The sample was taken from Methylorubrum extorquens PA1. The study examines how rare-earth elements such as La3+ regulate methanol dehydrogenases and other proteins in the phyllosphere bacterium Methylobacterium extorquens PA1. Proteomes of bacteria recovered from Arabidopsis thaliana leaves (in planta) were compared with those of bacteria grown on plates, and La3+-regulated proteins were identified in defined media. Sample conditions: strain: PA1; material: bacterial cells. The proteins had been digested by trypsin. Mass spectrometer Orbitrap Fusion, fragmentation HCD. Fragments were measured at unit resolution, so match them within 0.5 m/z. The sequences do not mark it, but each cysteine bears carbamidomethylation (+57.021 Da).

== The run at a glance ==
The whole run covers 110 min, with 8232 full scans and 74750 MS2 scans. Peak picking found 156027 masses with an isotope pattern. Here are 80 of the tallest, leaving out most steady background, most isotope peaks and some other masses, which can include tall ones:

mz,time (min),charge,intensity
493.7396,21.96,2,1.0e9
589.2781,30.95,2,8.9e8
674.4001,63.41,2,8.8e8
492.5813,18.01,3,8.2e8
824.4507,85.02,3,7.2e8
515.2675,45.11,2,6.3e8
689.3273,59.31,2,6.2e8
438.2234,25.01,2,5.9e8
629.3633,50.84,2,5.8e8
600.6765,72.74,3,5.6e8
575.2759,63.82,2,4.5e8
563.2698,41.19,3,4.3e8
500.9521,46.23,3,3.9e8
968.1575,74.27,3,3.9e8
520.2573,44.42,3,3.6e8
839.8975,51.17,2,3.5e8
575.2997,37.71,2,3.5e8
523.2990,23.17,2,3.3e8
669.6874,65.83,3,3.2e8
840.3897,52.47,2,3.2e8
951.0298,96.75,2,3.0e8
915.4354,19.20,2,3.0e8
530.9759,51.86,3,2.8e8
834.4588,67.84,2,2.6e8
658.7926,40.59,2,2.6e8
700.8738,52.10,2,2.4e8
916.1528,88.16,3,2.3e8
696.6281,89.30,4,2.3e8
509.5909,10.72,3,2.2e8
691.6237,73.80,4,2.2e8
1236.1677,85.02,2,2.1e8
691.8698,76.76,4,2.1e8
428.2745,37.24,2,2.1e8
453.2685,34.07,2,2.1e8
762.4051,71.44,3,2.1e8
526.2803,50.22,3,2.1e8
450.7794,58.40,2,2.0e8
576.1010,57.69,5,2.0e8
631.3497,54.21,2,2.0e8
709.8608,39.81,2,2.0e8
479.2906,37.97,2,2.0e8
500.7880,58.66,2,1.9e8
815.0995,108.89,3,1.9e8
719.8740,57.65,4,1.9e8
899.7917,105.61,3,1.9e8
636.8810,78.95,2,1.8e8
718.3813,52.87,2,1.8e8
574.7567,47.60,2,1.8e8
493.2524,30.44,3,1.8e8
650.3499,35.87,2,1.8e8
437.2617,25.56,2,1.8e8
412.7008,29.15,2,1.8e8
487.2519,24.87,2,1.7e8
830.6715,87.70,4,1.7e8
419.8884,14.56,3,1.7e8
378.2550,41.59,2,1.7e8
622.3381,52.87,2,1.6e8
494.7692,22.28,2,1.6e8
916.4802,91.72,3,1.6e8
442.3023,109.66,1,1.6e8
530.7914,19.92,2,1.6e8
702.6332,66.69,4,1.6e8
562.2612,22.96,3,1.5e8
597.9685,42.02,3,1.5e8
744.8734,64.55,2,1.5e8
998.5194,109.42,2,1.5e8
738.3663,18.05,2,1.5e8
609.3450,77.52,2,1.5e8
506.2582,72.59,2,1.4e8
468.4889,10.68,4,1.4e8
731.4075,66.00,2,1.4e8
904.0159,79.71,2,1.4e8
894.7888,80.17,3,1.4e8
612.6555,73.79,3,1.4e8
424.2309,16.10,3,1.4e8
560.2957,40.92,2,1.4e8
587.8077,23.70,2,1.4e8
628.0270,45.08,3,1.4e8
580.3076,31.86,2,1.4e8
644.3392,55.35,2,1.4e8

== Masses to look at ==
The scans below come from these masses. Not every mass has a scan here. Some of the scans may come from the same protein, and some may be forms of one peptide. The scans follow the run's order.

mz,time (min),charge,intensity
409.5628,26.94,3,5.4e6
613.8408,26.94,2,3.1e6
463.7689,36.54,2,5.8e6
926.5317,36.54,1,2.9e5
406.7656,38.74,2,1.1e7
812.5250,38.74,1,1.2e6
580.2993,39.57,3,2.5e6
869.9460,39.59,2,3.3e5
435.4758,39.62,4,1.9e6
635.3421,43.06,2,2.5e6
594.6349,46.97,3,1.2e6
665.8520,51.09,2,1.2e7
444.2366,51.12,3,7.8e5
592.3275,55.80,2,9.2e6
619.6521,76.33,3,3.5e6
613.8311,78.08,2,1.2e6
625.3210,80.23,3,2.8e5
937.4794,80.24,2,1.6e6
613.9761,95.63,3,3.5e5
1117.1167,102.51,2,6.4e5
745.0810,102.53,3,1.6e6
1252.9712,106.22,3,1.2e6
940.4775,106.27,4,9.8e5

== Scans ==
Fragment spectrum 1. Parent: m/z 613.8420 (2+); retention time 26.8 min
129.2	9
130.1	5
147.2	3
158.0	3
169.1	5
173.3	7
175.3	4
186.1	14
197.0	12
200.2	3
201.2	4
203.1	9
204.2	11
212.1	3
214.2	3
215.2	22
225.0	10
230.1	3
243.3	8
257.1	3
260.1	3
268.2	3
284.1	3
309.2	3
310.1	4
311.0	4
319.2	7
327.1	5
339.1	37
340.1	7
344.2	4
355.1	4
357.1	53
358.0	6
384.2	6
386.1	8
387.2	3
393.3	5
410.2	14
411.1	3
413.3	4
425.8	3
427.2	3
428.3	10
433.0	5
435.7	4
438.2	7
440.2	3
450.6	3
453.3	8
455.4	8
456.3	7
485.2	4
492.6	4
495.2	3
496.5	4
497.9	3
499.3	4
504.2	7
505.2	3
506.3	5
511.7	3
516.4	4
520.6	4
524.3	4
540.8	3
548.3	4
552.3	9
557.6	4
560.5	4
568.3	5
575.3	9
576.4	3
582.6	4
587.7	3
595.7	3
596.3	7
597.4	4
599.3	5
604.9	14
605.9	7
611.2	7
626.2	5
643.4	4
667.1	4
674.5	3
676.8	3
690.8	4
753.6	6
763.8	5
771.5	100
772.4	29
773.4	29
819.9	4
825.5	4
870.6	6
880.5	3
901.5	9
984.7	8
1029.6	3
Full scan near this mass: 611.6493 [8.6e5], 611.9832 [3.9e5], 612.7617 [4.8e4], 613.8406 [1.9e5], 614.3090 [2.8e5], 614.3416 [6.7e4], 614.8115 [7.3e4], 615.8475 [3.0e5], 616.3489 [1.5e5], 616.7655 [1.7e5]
Fragment annotation: y1 +K at 147.2, y2 +G at 204.2, y3 +D at 319.2, y5 +GK at 504.2, y6 +A at 575.3, y8 +PV at 771.5, b2 +EL at 243.3, b3 +N at 357.1, y1-H2O at 129.2, y2-H2O at 186.1, b2-H2O at 225.0, b3-H2O at 339.1, b4-H2O at 438.2, a2 at 215.2, a4 at 428.3, precursor-H2O++ at 604.9, b3 isotope at 358.0, y5 isotope at 505.2, y6 isotope at 576.4, y8 isotope at 772.4
Hits: {"ELNVPVAGKDGK": "secure, 99%"}

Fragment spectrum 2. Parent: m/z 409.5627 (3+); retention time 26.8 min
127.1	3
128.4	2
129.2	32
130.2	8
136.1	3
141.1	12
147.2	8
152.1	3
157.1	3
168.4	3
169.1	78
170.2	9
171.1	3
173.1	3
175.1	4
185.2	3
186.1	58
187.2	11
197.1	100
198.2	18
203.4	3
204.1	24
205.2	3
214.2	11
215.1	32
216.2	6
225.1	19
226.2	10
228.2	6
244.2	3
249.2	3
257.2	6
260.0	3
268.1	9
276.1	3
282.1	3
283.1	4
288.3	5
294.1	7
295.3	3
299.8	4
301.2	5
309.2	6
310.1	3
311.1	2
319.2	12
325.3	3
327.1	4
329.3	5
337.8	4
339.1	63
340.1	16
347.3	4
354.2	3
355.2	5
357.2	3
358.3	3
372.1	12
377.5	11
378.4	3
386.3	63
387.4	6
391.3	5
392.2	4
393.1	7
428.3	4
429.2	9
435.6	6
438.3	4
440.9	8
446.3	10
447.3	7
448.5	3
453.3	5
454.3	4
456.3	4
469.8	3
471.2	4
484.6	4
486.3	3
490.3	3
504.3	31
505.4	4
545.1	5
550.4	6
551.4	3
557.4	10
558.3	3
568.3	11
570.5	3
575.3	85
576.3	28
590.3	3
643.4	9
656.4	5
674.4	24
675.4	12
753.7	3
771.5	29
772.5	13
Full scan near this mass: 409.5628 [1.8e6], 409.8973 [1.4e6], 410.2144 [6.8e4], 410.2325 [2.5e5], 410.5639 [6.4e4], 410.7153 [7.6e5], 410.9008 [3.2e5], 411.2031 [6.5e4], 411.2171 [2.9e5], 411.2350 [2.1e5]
The same neutral mass as scan 1, at another charge and at about the same time. Recurring here: that scan's b3, y1, y2, y3, y5, y6 and y8.
Fragment annotation: y1 +K at 147.2, y2 +G at 204.1, y3 +D at 319.2, y5 +GK at 504.3, y6 +A at 575.3, y7 +V at 674.4, y8 +P at 771.5, y8++ at 386.3, b3 +ELN at 357.2, b4 +V at 456.3, y1-H2O at 129.2, y2-H2O at 186.1, y3-H2O at 301.2, y4-H2O at 429.2, y5-H2O at 486.3, b2-H2O at 225.1, b3-H2O at 339.1, a2 at 215.1, y5 isotope at 505.4, y6 isotope at 576.3, y7 isotope at 675.4, y8 isotope at 772.5
Hits: {"ELNVPVAGKDGK": "secure, 99%"}

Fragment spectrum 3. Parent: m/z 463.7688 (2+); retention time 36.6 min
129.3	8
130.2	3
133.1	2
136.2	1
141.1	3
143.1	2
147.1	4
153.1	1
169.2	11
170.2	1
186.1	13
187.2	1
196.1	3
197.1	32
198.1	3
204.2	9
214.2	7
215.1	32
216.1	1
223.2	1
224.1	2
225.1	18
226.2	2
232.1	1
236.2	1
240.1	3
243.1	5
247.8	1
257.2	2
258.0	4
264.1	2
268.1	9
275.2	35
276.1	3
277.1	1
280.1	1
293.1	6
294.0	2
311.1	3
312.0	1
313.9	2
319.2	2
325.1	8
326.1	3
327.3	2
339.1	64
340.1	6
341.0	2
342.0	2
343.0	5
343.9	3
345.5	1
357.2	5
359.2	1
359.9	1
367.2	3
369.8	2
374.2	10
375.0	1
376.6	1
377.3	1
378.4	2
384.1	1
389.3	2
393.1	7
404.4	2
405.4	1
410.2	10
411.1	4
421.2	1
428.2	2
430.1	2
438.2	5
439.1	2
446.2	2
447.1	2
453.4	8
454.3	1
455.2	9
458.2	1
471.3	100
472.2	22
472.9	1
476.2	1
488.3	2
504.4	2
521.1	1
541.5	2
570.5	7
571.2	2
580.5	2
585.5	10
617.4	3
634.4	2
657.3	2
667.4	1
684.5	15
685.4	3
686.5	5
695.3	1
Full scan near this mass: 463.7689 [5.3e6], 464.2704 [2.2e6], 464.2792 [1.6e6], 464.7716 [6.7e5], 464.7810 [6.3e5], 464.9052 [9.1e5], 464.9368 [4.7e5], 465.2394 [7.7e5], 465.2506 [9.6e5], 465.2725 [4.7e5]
Against scan 2, this peptide measures about 300.14 Da lighter. Shared peaks include that scan's y1 and y2. Shifted by that mass: that scan's y6 to 275.2 (y3 here), y7 to 374.2 (y4 here), y8 to 471.3 (y5 here).
Fragment annotation: y1 +K at 147.1, y2 +G at 204.2, y3 +A at 275.2, y4 +V at 374.2, y5 +P at 471.3, y7 +NV at 684.5, y2-H2O at 186.1, y5-H2O at 453.4, b2-H2O at 225.1, b3-H2O at 339.1, b6-H2O at 634.4, a2 at 215.1, y5 isotope at 472.2, y7 isotope at 685.4
Hits: {"ELNVPVAGK": "secure, 99%"}

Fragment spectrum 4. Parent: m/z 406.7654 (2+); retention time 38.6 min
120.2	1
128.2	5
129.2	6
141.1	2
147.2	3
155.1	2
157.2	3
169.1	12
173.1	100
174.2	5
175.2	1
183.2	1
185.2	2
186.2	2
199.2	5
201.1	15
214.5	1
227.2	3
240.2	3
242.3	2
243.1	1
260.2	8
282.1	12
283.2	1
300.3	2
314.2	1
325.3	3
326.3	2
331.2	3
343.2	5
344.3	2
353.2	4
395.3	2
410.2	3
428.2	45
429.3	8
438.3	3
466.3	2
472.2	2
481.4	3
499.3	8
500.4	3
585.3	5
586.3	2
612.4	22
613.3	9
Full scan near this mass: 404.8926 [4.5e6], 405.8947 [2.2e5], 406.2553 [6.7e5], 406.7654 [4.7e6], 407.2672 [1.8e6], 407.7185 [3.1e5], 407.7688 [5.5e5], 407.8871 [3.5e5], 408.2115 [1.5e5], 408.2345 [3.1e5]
Fragment annotation: y1 +K at 147.2, y2 +L at 260.2, y3 +A at 331.2, y4 +P at 428.2, y5 +A at 499.3, y6 +L at 612.4, b2 +TV at 201.1, y1-H2O at 129.2, y4-H2O at 410.2, a2 at 173.1, y4 isotope at 429.3, y5 isotope at 500.4, y6 isotope at 613.3
Hits: {"TVLAPALK": "secure, 99%"}

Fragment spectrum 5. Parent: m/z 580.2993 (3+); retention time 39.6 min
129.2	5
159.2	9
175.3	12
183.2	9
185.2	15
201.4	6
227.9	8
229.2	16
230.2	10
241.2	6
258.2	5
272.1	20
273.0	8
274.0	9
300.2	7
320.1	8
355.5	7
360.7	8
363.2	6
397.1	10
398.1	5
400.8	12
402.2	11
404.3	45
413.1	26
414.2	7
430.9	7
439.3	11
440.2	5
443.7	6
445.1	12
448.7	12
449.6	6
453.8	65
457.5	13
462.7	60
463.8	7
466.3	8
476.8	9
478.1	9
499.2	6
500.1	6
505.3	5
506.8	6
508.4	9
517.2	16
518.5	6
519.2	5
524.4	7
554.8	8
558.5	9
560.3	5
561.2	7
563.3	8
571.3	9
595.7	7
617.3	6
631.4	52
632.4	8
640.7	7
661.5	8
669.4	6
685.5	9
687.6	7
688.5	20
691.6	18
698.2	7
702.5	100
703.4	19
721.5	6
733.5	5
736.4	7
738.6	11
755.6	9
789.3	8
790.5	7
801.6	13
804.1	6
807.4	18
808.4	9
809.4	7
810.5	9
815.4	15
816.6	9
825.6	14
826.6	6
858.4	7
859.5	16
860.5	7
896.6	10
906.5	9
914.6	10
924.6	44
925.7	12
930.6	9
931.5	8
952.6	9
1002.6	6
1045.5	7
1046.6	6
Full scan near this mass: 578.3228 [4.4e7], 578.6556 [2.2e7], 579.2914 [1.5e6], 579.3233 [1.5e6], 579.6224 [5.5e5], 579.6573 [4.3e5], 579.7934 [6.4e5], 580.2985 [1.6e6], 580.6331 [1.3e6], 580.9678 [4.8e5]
Fragment annotation: y1 +R at 175.3, y5 at 631.4, y6 +A at 702.5, y7 +I at 815.4, y8 +V at 914.6, b6 at 738.6, b7 +S at 825.6, b8 +V at 924.6, b8++ at 462.7, b10++ +IA at 554.8, b6-NH3 at 721.5, b7-H2O++ at 404.3, b8-H2O at 906.5, b8-H2O++ at 453.8, y8-H2O or a8 at 896.6, y5 isotope at 632.4, y6 isotope at 703.4, y7 isotope at 816.6, b7 isotope at 826.6, b8 isotope at 925.7
Hits: {"DHRETVSVIANDLNR": "secure, 99%"}

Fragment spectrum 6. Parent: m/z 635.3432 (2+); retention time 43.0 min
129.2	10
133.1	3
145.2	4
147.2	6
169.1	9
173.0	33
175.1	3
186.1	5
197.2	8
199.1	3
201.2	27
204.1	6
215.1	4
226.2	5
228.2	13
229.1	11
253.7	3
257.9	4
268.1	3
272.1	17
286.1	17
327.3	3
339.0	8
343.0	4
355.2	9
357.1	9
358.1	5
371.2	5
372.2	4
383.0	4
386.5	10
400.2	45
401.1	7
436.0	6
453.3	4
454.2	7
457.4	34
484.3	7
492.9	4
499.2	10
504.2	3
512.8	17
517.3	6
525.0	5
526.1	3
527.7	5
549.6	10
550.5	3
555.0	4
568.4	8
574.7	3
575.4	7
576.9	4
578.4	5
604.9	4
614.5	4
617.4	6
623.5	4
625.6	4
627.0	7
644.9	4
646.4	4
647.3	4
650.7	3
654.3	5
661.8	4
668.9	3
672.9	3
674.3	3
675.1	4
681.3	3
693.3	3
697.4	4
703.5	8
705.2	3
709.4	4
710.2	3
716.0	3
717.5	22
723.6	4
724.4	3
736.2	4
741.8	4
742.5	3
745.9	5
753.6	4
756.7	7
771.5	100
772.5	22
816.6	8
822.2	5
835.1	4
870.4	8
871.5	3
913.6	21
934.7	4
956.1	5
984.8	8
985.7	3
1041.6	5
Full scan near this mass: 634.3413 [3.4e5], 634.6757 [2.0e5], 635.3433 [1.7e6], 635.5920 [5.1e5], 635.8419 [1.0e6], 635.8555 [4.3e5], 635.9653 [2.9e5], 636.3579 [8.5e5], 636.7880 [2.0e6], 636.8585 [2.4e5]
Compared with scan 1, the neutral mass is about 43.00 Da heavier. Shared peaks include scan 1's y1, y2, y5 and y8. Shifted by that mass: scan 1's b2 to 286.1, b3 to 400.2.
Fragment annotation: y1 +K at 147.2, y2 +G at 204.1, y5 +GKD at 504.2, y7 +VA at 674.3, y8 +P at 771.5, y8++ at 386.5, y9 +V at 870.4, y11++ +LN at 549.6, b1 +(carb)-E at 173.0, b2 +L at 286.1, b3 +N at 400.2, b4 +V at 499.2, y1-H2O at 129.2, y2-H2O at 186.1, b2-H2O at 268.1, a5 at 568.4, b3 isotope at 401.1, y8 isotope at 772.5, y9 isotope at 871.5
Hits: {"(carb)-ELNVPVAGKDGK": "probable, 90%"}

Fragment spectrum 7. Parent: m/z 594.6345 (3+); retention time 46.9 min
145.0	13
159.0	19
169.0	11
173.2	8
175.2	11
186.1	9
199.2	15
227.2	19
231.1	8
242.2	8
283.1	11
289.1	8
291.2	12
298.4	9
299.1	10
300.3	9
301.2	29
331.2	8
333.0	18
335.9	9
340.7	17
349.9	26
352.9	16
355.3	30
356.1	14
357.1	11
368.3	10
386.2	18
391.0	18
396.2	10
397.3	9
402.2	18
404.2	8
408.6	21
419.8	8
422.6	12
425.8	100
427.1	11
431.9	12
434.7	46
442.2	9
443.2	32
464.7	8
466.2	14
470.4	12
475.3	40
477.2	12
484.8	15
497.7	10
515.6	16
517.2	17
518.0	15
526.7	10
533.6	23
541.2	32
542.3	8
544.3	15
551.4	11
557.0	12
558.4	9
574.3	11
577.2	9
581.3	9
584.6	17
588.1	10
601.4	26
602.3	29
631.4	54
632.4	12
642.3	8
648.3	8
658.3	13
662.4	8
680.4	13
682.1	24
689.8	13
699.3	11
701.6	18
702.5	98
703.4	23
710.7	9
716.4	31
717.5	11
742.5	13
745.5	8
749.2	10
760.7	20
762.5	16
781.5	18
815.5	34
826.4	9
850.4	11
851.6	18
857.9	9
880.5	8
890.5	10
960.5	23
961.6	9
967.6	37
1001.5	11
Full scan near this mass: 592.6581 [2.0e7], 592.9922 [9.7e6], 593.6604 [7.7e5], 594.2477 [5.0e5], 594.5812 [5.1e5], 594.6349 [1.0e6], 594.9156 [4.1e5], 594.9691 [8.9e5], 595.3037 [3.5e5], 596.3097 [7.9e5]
Against scan 5, this peptide measures about 43.01 Da heavier. The peaks in common include scan 5's y1, y5, y6 and y7. Shifted by that mass: that scan's b6 to 781.5, b8 to 967.6.
Fragment annotation: y1 +R at 175.2, y2 +N at 289.1, y3 +L at 402.2, y4 +D at 517.2, y5 +N at 631.4, y6 +A at 702.5, y7 +I at 815.5, y7++ at 408.6, y9 +SV at 1001.5, y11++ +TV at 601.4, b4 at 581.3, b6 +TV at 781.5, b7++ +S at 434.7, b8 +V at 967.6, b9++ +I at 541.2, b7-H2O++ at 425.8, b8-H2O++ at 475.3, y5 isotope at 632.4, y6 isotope at 703.4
Hits: {"(carb)-DHRETVSVIANDLNR": "favoured, 75%"}

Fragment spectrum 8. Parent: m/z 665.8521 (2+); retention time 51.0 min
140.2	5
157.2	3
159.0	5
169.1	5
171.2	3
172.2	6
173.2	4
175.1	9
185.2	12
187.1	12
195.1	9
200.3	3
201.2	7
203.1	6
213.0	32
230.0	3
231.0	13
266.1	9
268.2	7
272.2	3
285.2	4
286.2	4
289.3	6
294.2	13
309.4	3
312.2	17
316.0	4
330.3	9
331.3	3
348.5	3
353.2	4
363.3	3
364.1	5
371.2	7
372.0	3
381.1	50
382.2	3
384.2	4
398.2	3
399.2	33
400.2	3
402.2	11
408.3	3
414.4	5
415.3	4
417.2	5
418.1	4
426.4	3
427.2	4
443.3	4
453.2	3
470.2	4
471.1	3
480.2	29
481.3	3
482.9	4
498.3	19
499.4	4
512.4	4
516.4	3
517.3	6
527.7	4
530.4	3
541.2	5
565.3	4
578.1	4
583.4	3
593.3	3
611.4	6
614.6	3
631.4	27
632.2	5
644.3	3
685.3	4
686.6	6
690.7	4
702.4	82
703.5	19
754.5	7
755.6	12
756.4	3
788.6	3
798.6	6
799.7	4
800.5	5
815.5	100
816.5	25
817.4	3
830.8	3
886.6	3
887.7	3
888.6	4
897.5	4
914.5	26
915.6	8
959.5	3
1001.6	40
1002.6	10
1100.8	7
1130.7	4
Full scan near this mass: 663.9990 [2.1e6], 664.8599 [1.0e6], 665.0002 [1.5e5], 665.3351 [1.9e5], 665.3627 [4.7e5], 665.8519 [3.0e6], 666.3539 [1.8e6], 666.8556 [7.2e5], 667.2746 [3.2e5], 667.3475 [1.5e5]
Compared with scan 5, the neutral mass is about 408.19 Da lighter. The peaks in common include that scan's y1, y5, y6, y7 and y8. Moved by the same mass: scan 5's b6 to 330.3 (b3 here), b7 to 417.2 (b4 here), b8 to 516.4 (b5 here).
Fragment annotation: y1 +R at 175.1, y2 +N at 289.3, y3 +L at 402.2, y4 +D at 517.3, y5 +N at 631.4, y6 +A at 702.4, y7 +I at 815.5, y8 +V at 914.5, y9 +S at 1001.6, b2 +ET at 231.0, b3 +V at 330.3, b4 +S at 417.2, b5 +V at 516.4, y1-H2O at 157.2, y2-NH3 at 272.2, y8-NH3 at 897.5, b2-H2O at 213.0, b3-H2O at 312.2, b4-H2O at 399.2, b5-H2O at 498.3, b6-H2O at 611.4, a2 at 203.1, b4-H2O isotope at 400.2, b5-H2O isotope at 499.4, y5 isotope at 632.2, y6 isotope at 703.5, y7 isotope at 816.5, y8 isotope at 915.6, y9 isotope at 1002.6
Hits: {"ETVSVIANDLNR": "secure, 99%"}

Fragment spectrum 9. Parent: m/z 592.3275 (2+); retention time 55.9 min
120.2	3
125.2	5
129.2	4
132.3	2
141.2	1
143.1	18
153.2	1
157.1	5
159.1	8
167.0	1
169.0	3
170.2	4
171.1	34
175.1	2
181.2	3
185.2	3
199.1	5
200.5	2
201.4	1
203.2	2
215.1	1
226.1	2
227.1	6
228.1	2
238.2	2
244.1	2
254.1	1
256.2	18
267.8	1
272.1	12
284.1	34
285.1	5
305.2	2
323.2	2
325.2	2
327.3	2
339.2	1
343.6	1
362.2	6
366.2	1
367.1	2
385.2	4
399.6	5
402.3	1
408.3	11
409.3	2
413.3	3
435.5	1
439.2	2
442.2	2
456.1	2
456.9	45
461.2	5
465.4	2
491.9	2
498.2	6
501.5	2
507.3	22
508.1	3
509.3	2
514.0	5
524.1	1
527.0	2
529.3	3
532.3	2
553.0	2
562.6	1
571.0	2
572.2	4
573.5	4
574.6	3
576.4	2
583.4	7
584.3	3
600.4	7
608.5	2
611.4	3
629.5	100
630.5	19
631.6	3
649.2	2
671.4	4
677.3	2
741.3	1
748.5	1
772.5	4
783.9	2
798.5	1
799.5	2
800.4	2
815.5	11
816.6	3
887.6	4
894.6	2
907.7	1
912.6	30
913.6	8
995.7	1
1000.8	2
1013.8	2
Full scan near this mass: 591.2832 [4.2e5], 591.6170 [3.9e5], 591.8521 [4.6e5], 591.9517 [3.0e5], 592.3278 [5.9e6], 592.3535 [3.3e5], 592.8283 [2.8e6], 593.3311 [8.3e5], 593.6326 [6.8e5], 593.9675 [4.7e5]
Fragment annotation: y3 +SAK at 305.2, y4 +G at 362.2, y5 +V at 461.2, y6 +A at 532.3, y7 +P at 629.5, y8 +W at 815.5, y8++ at 408.3, y9 +P at 912.6, y9++ at 456.9, y10++ +T at 507.3, b2 +GI at 171.1, b3 +T at 272.1, y1-H2O at 129.2, y7-H2O at 611.4, a2 at 143.1, precursor-H2O++ at 583.4, immonium W at 159.1, y7 isotope at 630.5, y8 isotope at 816.6, y9 isotope at 913.6
Hits: {"GITPWPAVGSAK": "secure, 99%"}

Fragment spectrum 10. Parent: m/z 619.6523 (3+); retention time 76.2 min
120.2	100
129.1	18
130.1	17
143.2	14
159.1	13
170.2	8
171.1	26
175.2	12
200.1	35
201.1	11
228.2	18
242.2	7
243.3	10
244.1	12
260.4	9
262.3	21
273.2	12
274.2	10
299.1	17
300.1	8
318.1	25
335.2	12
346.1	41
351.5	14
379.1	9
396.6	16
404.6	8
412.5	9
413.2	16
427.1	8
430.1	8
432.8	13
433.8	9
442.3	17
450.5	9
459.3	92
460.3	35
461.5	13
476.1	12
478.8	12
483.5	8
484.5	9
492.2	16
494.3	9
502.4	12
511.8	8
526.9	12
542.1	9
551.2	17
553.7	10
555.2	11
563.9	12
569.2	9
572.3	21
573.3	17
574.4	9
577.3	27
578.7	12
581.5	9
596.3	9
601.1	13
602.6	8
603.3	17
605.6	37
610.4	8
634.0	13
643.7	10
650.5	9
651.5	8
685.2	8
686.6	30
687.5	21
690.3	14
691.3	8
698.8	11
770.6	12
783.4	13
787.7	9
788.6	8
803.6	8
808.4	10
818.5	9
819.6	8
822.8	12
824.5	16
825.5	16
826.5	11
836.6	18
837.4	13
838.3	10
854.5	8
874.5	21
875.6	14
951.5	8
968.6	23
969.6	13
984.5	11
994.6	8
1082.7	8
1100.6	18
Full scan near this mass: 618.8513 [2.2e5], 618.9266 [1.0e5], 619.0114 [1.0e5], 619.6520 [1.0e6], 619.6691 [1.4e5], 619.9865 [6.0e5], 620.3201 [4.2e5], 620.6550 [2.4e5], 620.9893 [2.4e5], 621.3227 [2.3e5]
Fragment annotation: y1 +R at 175.2, y3 +GN at 346.1, y4 +L at 459.3, y5 +I at 572.3, y6 +N at 686.6, y8 +ST at 874.5, y12++ at 690.3, b2 +QL at 242.2, b3 +H at 379.1, b6 +VDG at 650.5, b7 +W at 836.6, b11++ at 643.7, b8-H2O++ at 483.5, y14++ or a7 at 808.4, immonium F at 120.2, immonium W at 159.1, y4 isotope at 460.3, y8 isotope at 875.6
Hits: {"QLHVDGWFSTNILGNR": "secure, 99%"}

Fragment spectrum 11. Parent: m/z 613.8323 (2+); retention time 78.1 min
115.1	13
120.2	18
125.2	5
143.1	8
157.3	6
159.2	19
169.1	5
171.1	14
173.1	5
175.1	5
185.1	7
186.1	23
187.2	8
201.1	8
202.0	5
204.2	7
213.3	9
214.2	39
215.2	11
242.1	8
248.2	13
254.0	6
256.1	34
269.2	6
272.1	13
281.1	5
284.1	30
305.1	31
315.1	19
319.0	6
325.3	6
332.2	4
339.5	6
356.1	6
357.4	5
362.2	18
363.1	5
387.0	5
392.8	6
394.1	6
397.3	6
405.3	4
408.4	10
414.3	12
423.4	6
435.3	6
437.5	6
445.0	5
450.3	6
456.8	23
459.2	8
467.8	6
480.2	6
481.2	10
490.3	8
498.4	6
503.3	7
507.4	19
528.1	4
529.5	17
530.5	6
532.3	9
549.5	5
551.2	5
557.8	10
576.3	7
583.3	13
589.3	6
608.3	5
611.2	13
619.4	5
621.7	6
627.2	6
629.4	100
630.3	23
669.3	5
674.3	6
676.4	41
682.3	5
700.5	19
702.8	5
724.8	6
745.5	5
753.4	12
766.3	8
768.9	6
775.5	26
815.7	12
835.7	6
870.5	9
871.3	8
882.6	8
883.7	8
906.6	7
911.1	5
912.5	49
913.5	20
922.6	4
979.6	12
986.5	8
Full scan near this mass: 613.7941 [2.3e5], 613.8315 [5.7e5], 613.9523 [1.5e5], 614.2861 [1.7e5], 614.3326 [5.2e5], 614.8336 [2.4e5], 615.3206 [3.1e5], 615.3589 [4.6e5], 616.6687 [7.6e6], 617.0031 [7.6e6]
Relative to scan 9, the neutral mass is about 43.01 Da heavier. The peaks in common include scan 9's y3, y4, y6, y7, y8++, y9, y9++ and y10++. Shifted by that mass: that scan's b2 to 214.2, b3 to 315.1.
Fragment annotation: y3 +SAK at 305.1, y4 +G at 362.2, y6 +AV at 532.3, y7 +P at 629.4, y8++ +W at 408.4, y9 +P at 912.5, y9++ at 456.8, y10++ +T at 507.4, b2 +(carb)-GI at 214.2, b3 +T at 315.1, b7 at 766.3, b9 +VG at 922.6, y2-NH3 at 201.1, a2 at 186.1, immonium W at 159.2, y4 isotope at 363.1, y7 isotope at 630.3, y9 isotope at 913.5
Hits: {"(carb)-GITPWPAVGSAK": "probable, 85%"}

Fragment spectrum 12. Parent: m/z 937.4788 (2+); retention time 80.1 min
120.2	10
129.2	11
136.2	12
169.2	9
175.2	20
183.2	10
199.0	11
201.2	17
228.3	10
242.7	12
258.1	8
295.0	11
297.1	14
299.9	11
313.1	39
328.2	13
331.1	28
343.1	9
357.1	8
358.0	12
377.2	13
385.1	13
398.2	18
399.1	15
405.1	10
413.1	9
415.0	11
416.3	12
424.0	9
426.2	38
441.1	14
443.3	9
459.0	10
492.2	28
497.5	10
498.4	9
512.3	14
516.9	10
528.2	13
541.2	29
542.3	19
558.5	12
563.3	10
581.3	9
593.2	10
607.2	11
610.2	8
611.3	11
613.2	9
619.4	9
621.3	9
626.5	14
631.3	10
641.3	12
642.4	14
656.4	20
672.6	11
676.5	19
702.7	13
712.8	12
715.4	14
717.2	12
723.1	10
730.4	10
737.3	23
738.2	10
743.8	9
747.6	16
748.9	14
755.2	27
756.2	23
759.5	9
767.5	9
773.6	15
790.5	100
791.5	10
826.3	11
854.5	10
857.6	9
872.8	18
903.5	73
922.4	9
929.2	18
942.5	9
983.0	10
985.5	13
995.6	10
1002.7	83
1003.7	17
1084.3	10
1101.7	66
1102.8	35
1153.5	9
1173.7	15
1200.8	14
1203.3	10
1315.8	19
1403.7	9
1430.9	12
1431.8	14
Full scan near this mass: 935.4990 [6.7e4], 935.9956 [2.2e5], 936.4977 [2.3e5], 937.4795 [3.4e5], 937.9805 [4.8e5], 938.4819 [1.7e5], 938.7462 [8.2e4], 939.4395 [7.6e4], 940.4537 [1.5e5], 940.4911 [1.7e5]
Fragment annotation: y1 +R at 175.2, y4 +STE at 492.2, y5 +A at 563.3, y6 +L at 676.5, y7 +N at 790.5, y8 +I at 903.5, y9 +V at 1002.7, y10 +V at 1101.7, y11 +V at 1200.8, y12 +D at 1315.8, y13 +D at 1430.9, b3 +ESN at 331.1, b3-H2O at 313.1, b4-H2O at 426.2, b6-H2O at 656.4, b8-H2O at 854.5, a4 at 416.3, y7 isotope at 791.5, y9 isotope at 1003.7, y10 isotope at 1102.8, y13 isotope at 1431.8
Hits: {"ESNLDDVVVINLASTER": "secure, 99%"}

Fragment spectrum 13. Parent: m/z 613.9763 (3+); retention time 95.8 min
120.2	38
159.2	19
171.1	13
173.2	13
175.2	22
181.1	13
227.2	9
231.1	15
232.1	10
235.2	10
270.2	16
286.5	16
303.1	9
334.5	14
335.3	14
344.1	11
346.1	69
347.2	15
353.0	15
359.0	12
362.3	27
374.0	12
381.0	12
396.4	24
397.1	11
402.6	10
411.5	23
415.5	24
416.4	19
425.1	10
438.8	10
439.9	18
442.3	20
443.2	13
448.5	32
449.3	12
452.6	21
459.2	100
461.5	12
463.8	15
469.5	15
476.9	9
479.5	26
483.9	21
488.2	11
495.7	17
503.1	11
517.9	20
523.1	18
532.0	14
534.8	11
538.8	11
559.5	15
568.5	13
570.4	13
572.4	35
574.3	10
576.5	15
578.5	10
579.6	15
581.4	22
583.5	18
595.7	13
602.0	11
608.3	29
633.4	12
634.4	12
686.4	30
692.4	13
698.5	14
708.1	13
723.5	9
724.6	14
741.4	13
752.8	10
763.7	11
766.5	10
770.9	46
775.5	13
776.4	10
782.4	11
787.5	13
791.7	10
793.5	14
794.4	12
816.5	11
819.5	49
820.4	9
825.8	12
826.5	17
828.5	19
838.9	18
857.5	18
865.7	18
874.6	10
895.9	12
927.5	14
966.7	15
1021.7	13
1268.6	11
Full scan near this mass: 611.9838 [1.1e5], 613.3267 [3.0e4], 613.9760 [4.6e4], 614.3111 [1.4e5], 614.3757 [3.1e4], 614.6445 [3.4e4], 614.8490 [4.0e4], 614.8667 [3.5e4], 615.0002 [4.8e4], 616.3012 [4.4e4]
Compared with scan 10, the neutral mass is about 17.03 Da lighter. The peaks in common include scan 10's y1, y3, y4, y5, y6 and y8. Moved by the same mass: that scan's b3 to 362.3, b7 to 819.5.
Fragment annotation: y1 +R at 175.2, y3 +GN at 346.1, y4 +L at 459.2, y5 +I at 572.4, y6 +N at 686.4, y7 +T at 787.5, y8 +S at 874.6, b3 +(pyro)-QLH at 362.3, b7 at 819.5, b8++ +F at 483.9, b11 +STN at 1268.6, y4-NH3 at 442.3, precursor-H2O+++ at 608.3, immonium F at 120.2, immonium W at 159.2, b7 isotope at 820.4
Hits: {"(pyro)-QLHVDGWFSTNILGNR": "secure, 99%"}

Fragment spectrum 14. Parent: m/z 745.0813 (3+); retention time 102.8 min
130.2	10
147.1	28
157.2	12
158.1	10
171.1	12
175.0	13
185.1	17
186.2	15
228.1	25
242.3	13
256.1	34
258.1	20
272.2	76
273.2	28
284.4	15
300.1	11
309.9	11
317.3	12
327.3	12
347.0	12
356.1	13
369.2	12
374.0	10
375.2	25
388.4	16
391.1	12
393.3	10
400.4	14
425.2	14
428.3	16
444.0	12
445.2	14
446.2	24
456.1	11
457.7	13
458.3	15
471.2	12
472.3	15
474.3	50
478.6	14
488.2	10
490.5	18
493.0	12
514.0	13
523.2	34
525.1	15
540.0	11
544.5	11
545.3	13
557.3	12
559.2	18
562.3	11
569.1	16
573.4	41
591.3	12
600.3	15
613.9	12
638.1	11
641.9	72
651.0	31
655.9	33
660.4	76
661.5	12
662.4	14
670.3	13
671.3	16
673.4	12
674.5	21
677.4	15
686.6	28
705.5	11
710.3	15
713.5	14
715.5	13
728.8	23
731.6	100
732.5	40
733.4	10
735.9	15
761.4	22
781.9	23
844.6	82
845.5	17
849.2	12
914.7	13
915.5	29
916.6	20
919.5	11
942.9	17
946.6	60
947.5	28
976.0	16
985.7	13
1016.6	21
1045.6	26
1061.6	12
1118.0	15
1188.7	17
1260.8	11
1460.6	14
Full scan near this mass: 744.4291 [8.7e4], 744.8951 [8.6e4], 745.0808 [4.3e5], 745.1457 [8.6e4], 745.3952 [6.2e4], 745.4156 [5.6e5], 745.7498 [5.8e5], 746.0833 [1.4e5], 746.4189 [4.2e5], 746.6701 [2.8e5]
Fragment annotation: y1 +K at 147.1, y6 at 660.4, y7 +A at 731.6, y8 +I at 844.6, y9 +A at 915.5, y9++ at 458.3, y10 +T at 1016.6, y12 +AT at 1188.7, b2 +VG at 157.2, b3 +V at 256.1, b4 +A at 327.3, b5 +F at 474.3, b6 +V at 573.4, b8 +GM at 761.4, b11 +GGA at 946.6, b12 +V at 1045.6, b12++ at 523.2, y4-H2O at 472.3, b15-H2O++ at 651.0, b16-H2O++ at 686.6, y6 isotope at 661.5, y7 isotope at 732.5, y8 isotope at 845.5, y9 isotope at 916.6, b11 isotope at 947.5
Hits: {"VGVAFVGMGGAVATTAIAGIETIK": "secure, 99%"}

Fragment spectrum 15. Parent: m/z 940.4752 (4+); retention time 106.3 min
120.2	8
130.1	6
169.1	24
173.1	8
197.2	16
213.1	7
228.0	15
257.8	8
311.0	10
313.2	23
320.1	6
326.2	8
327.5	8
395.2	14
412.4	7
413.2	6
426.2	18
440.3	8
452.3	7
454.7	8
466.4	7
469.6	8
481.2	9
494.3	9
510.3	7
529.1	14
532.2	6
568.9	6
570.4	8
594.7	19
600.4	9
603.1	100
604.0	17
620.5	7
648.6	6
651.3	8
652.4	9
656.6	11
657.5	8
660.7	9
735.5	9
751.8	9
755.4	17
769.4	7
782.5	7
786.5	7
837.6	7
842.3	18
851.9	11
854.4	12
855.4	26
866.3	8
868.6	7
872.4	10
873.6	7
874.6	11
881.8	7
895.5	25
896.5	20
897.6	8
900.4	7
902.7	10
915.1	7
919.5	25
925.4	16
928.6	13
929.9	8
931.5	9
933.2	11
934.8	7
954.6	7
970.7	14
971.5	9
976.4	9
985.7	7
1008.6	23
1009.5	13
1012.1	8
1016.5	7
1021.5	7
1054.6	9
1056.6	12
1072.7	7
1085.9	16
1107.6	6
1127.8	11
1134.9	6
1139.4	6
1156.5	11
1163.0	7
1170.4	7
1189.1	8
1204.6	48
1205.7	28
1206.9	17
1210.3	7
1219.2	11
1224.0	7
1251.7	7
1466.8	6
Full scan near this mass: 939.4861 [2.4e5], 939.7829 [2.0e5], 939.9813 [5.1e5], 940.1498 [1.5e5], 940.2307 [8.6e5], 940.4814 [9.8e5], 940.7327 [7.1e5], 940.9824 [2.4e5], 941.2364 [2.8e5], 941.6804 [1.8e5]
Fragment annotation: y4 at 494.3, y8 at 895.5, y9 +L at 1008.6, y10 +V at 1107.6, y11 +P at 1204.6, y11++ at 603.1, y12++ +V at 652.4, y22++ at 1224.0, y25+++ +IN(deam)L at 929.9, b8 at 872.4, y1-NH3 at 130.1, b3-H2O at 313.2, b4-H2O at 426.2, b7-H2O at 755.4, b8-H2O at 854.4, b8-NH3 at 855.4, b9-NH3 at 954.6, b22-H2O++ at 1219.2, a10 at 1056.6, immonium F at 120.2, b8 isotope at 873.6, y9 isotope at 1009.5, y11 isotope at 1205.7
Hits: {"ESNLDDVVVIN(deam)LASTERWPDLSVPVLNSAEAFEK picked at isotope +1": "favoured, 80%"}

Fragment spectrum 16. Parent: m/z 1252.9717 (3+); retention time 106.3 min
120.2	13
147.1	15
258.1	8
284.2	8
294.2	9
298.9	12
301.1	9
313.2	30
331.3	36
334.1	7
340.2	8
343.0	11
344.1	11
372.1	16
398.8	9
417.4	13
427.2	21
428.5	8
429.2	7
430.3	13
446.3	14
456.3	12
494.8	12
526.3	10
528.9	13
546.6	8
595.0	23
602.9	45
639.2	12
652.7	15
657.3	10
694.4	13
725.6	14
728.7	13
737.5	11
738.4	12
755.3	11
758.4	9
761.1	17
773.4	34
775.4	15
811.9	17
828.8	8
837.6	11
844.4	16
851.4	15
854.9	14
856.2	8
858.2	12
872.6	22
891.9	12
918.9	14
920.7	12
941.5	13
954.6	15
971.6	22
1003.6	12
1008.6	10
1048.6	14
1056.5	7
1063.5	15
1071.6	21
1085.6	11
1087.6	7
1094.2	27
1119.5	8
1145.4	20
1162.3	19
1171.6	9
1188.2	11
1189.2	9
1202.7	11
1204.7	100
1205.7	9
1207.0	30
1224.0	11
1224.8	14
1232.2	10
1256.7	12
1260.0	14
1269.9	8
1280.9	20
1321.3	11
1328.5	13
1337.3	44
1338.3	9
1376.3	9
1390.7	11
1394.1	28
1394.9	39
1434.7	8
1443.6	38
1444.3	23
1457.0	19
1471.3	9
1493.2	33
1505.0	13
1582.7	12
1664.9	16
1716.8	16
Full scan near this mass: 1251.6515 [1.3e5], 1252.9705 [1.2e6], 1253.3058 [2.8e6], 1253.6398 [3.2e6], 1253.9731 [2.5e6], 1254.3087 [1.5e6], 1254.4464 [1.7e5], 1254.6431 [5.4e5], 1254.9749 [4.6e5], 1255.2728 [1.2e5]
Fragment annotation: y1 +K at 147.1, y6 at 694.4, y9 +LNS at 1008.6, y11 +PV at 1204.7, y11++ at 602.9, y12++ +V at 652.7, y13 +S at 1390.7, y19++ at 1094.2, y21++ +ST at 1188.2, y22++ +A at 1224.0, y24++ +NL at 1337.3, y25++ +I at 1394.1, y26++ +V at 1443.6, y27++ +V at 1493.2, b3 +ESN at 331.3, b7 at 773.4, b8 +V at 872.6, b9 +V at 971.6, b3-H2O at 313.2, b4-NH3 at 427.2, b6-NH3 at 657.3, b9-NH3 at 954.6, a10 at 1056.5, immonium F at 120.2, y11 isotope at 1205.7
Hits: {"ESNLDDVVVINLASTERWPDLSVPVLNSAEAFEK": "probable, 90%"}

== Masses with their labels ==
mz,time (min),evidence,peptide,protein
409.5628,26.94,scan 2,ELNVPVAGKDGK,Inositol-3-phosphate synthase (A0A1S1P4I2)
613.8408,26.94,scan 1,ELNVPVAGKDGK,Inositol-3-phosphate synthase (A0A1S1P4I2)
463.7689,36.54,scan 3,ELNVPVAGK,Inositol-3-phosphate synthase (A0A1S1P4I2)
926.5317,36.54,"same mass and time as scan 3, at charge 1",ELNVPVAGK,Inositol-3-phosphate synthase (A0A1S1P4I2)
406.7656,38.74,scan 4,TVLAPALK,Inositol-3-phosphate synthase (A0A1S1P4I2)
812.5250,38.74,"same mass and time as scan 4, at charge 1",TVLAPALK,Inositol-3-phosphate synthase (A0A1S1P4I2)
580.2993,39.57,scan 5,DHRETVSVIANDLNR,Inositol-3-phosphate synthase (A0A1S1P4I2)
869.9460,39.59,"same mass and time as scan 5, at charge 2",DHRETVSVIANDLNR,Inositol-3-phosphate synthase (A0A1S1P4I2)
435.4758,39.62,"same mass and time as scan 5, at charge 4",DHRETVSVIANDLNR,Inositol-3-phosphate synthase (A0A1S1P4I2)
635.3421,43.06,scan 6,(carb)-ELNVPVAGKDGK,Inositol-3-phosphate synthase (A0A1S1P4I2)
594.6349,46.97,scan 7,(carb)-DHRETVSVIANDLNR (uncertain),"Inositol-3-phosphate synthase (A0A1S1P4I2), if the peptide is right"
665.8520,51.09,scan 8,ETVSVIANDLNR,Inositol-3-phosphate synthase (A0A1S1P4I2)
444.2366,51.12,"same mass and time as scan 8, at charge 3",ETVSVIANDLNR,Inositol-3-phosphate synthase (A0A1S1P4I2)
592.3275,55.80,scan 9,GITPWPAVGSAK,Inositol-3-phosphate synthase (A0A1S1P4I2)
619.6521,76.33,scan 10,QLHVDGWFSTNILGNR,Inositol-3-phosphate synthase (A0A1S1P4I2)
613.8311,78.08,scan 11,(carb)-GITPWPAVGSAK,Inositol-3-phosphate synthase (A0A1S1P4I2)
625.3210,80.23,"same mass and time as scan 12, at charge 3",ESNLDDVVVINLASTER,Inositol-3-phosphate synthase (A0A1S1P4I2)
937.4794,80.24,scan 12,ESNLDDVVVINLASTER,Inositol-3-phosphate synthase (A0A1S1P4I2)
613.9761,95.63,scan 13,(pyro)-QLHVDGWFSTNILGNR,Inositol-3-phosphate synthase (A0A1S1P4I2)
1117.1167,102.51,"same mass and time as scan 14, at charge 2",VGVAFVGMGGAVATTAIAGIETIK,Inositol-3-phosphate synthase (A0A1S1P4I2)
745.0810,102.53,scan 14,VGVAFVGMGGAVATTAIAGIETIK,Inositol-3-phosphate synthase (A0A1S1P4I2)
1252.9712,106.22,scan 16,ESNLDDVVVINLASTERWPDLSVPVLNSAEAFEK,Inositol-3-phosphate synthase (A0A1S1P4I2)
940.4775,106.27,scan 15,ESNLDDVVVIN(deam)LASTERWPDLSVPVLNSAEAFEK picked at isotope +1 (uncertain),"Inositol-3-phosphate synthase (A0A1S1P4I2), if the peptide is right"

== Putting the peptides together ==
- Scans 1, 2, 3, 4, 5, 6, 8, 9, 10, 11, 12, 13, 14 and 16: 10 peptides of Inositol-3-phosphate synthase (BK022_13930, A0A1S1P4I2, Methylorubrum extorquens). These scans cover residues 9-32, 93-104, 119-133, 137-170, 216-227, 235-242 and 245-260 of its 397 residues. Scans 7 and 15 may belong here too.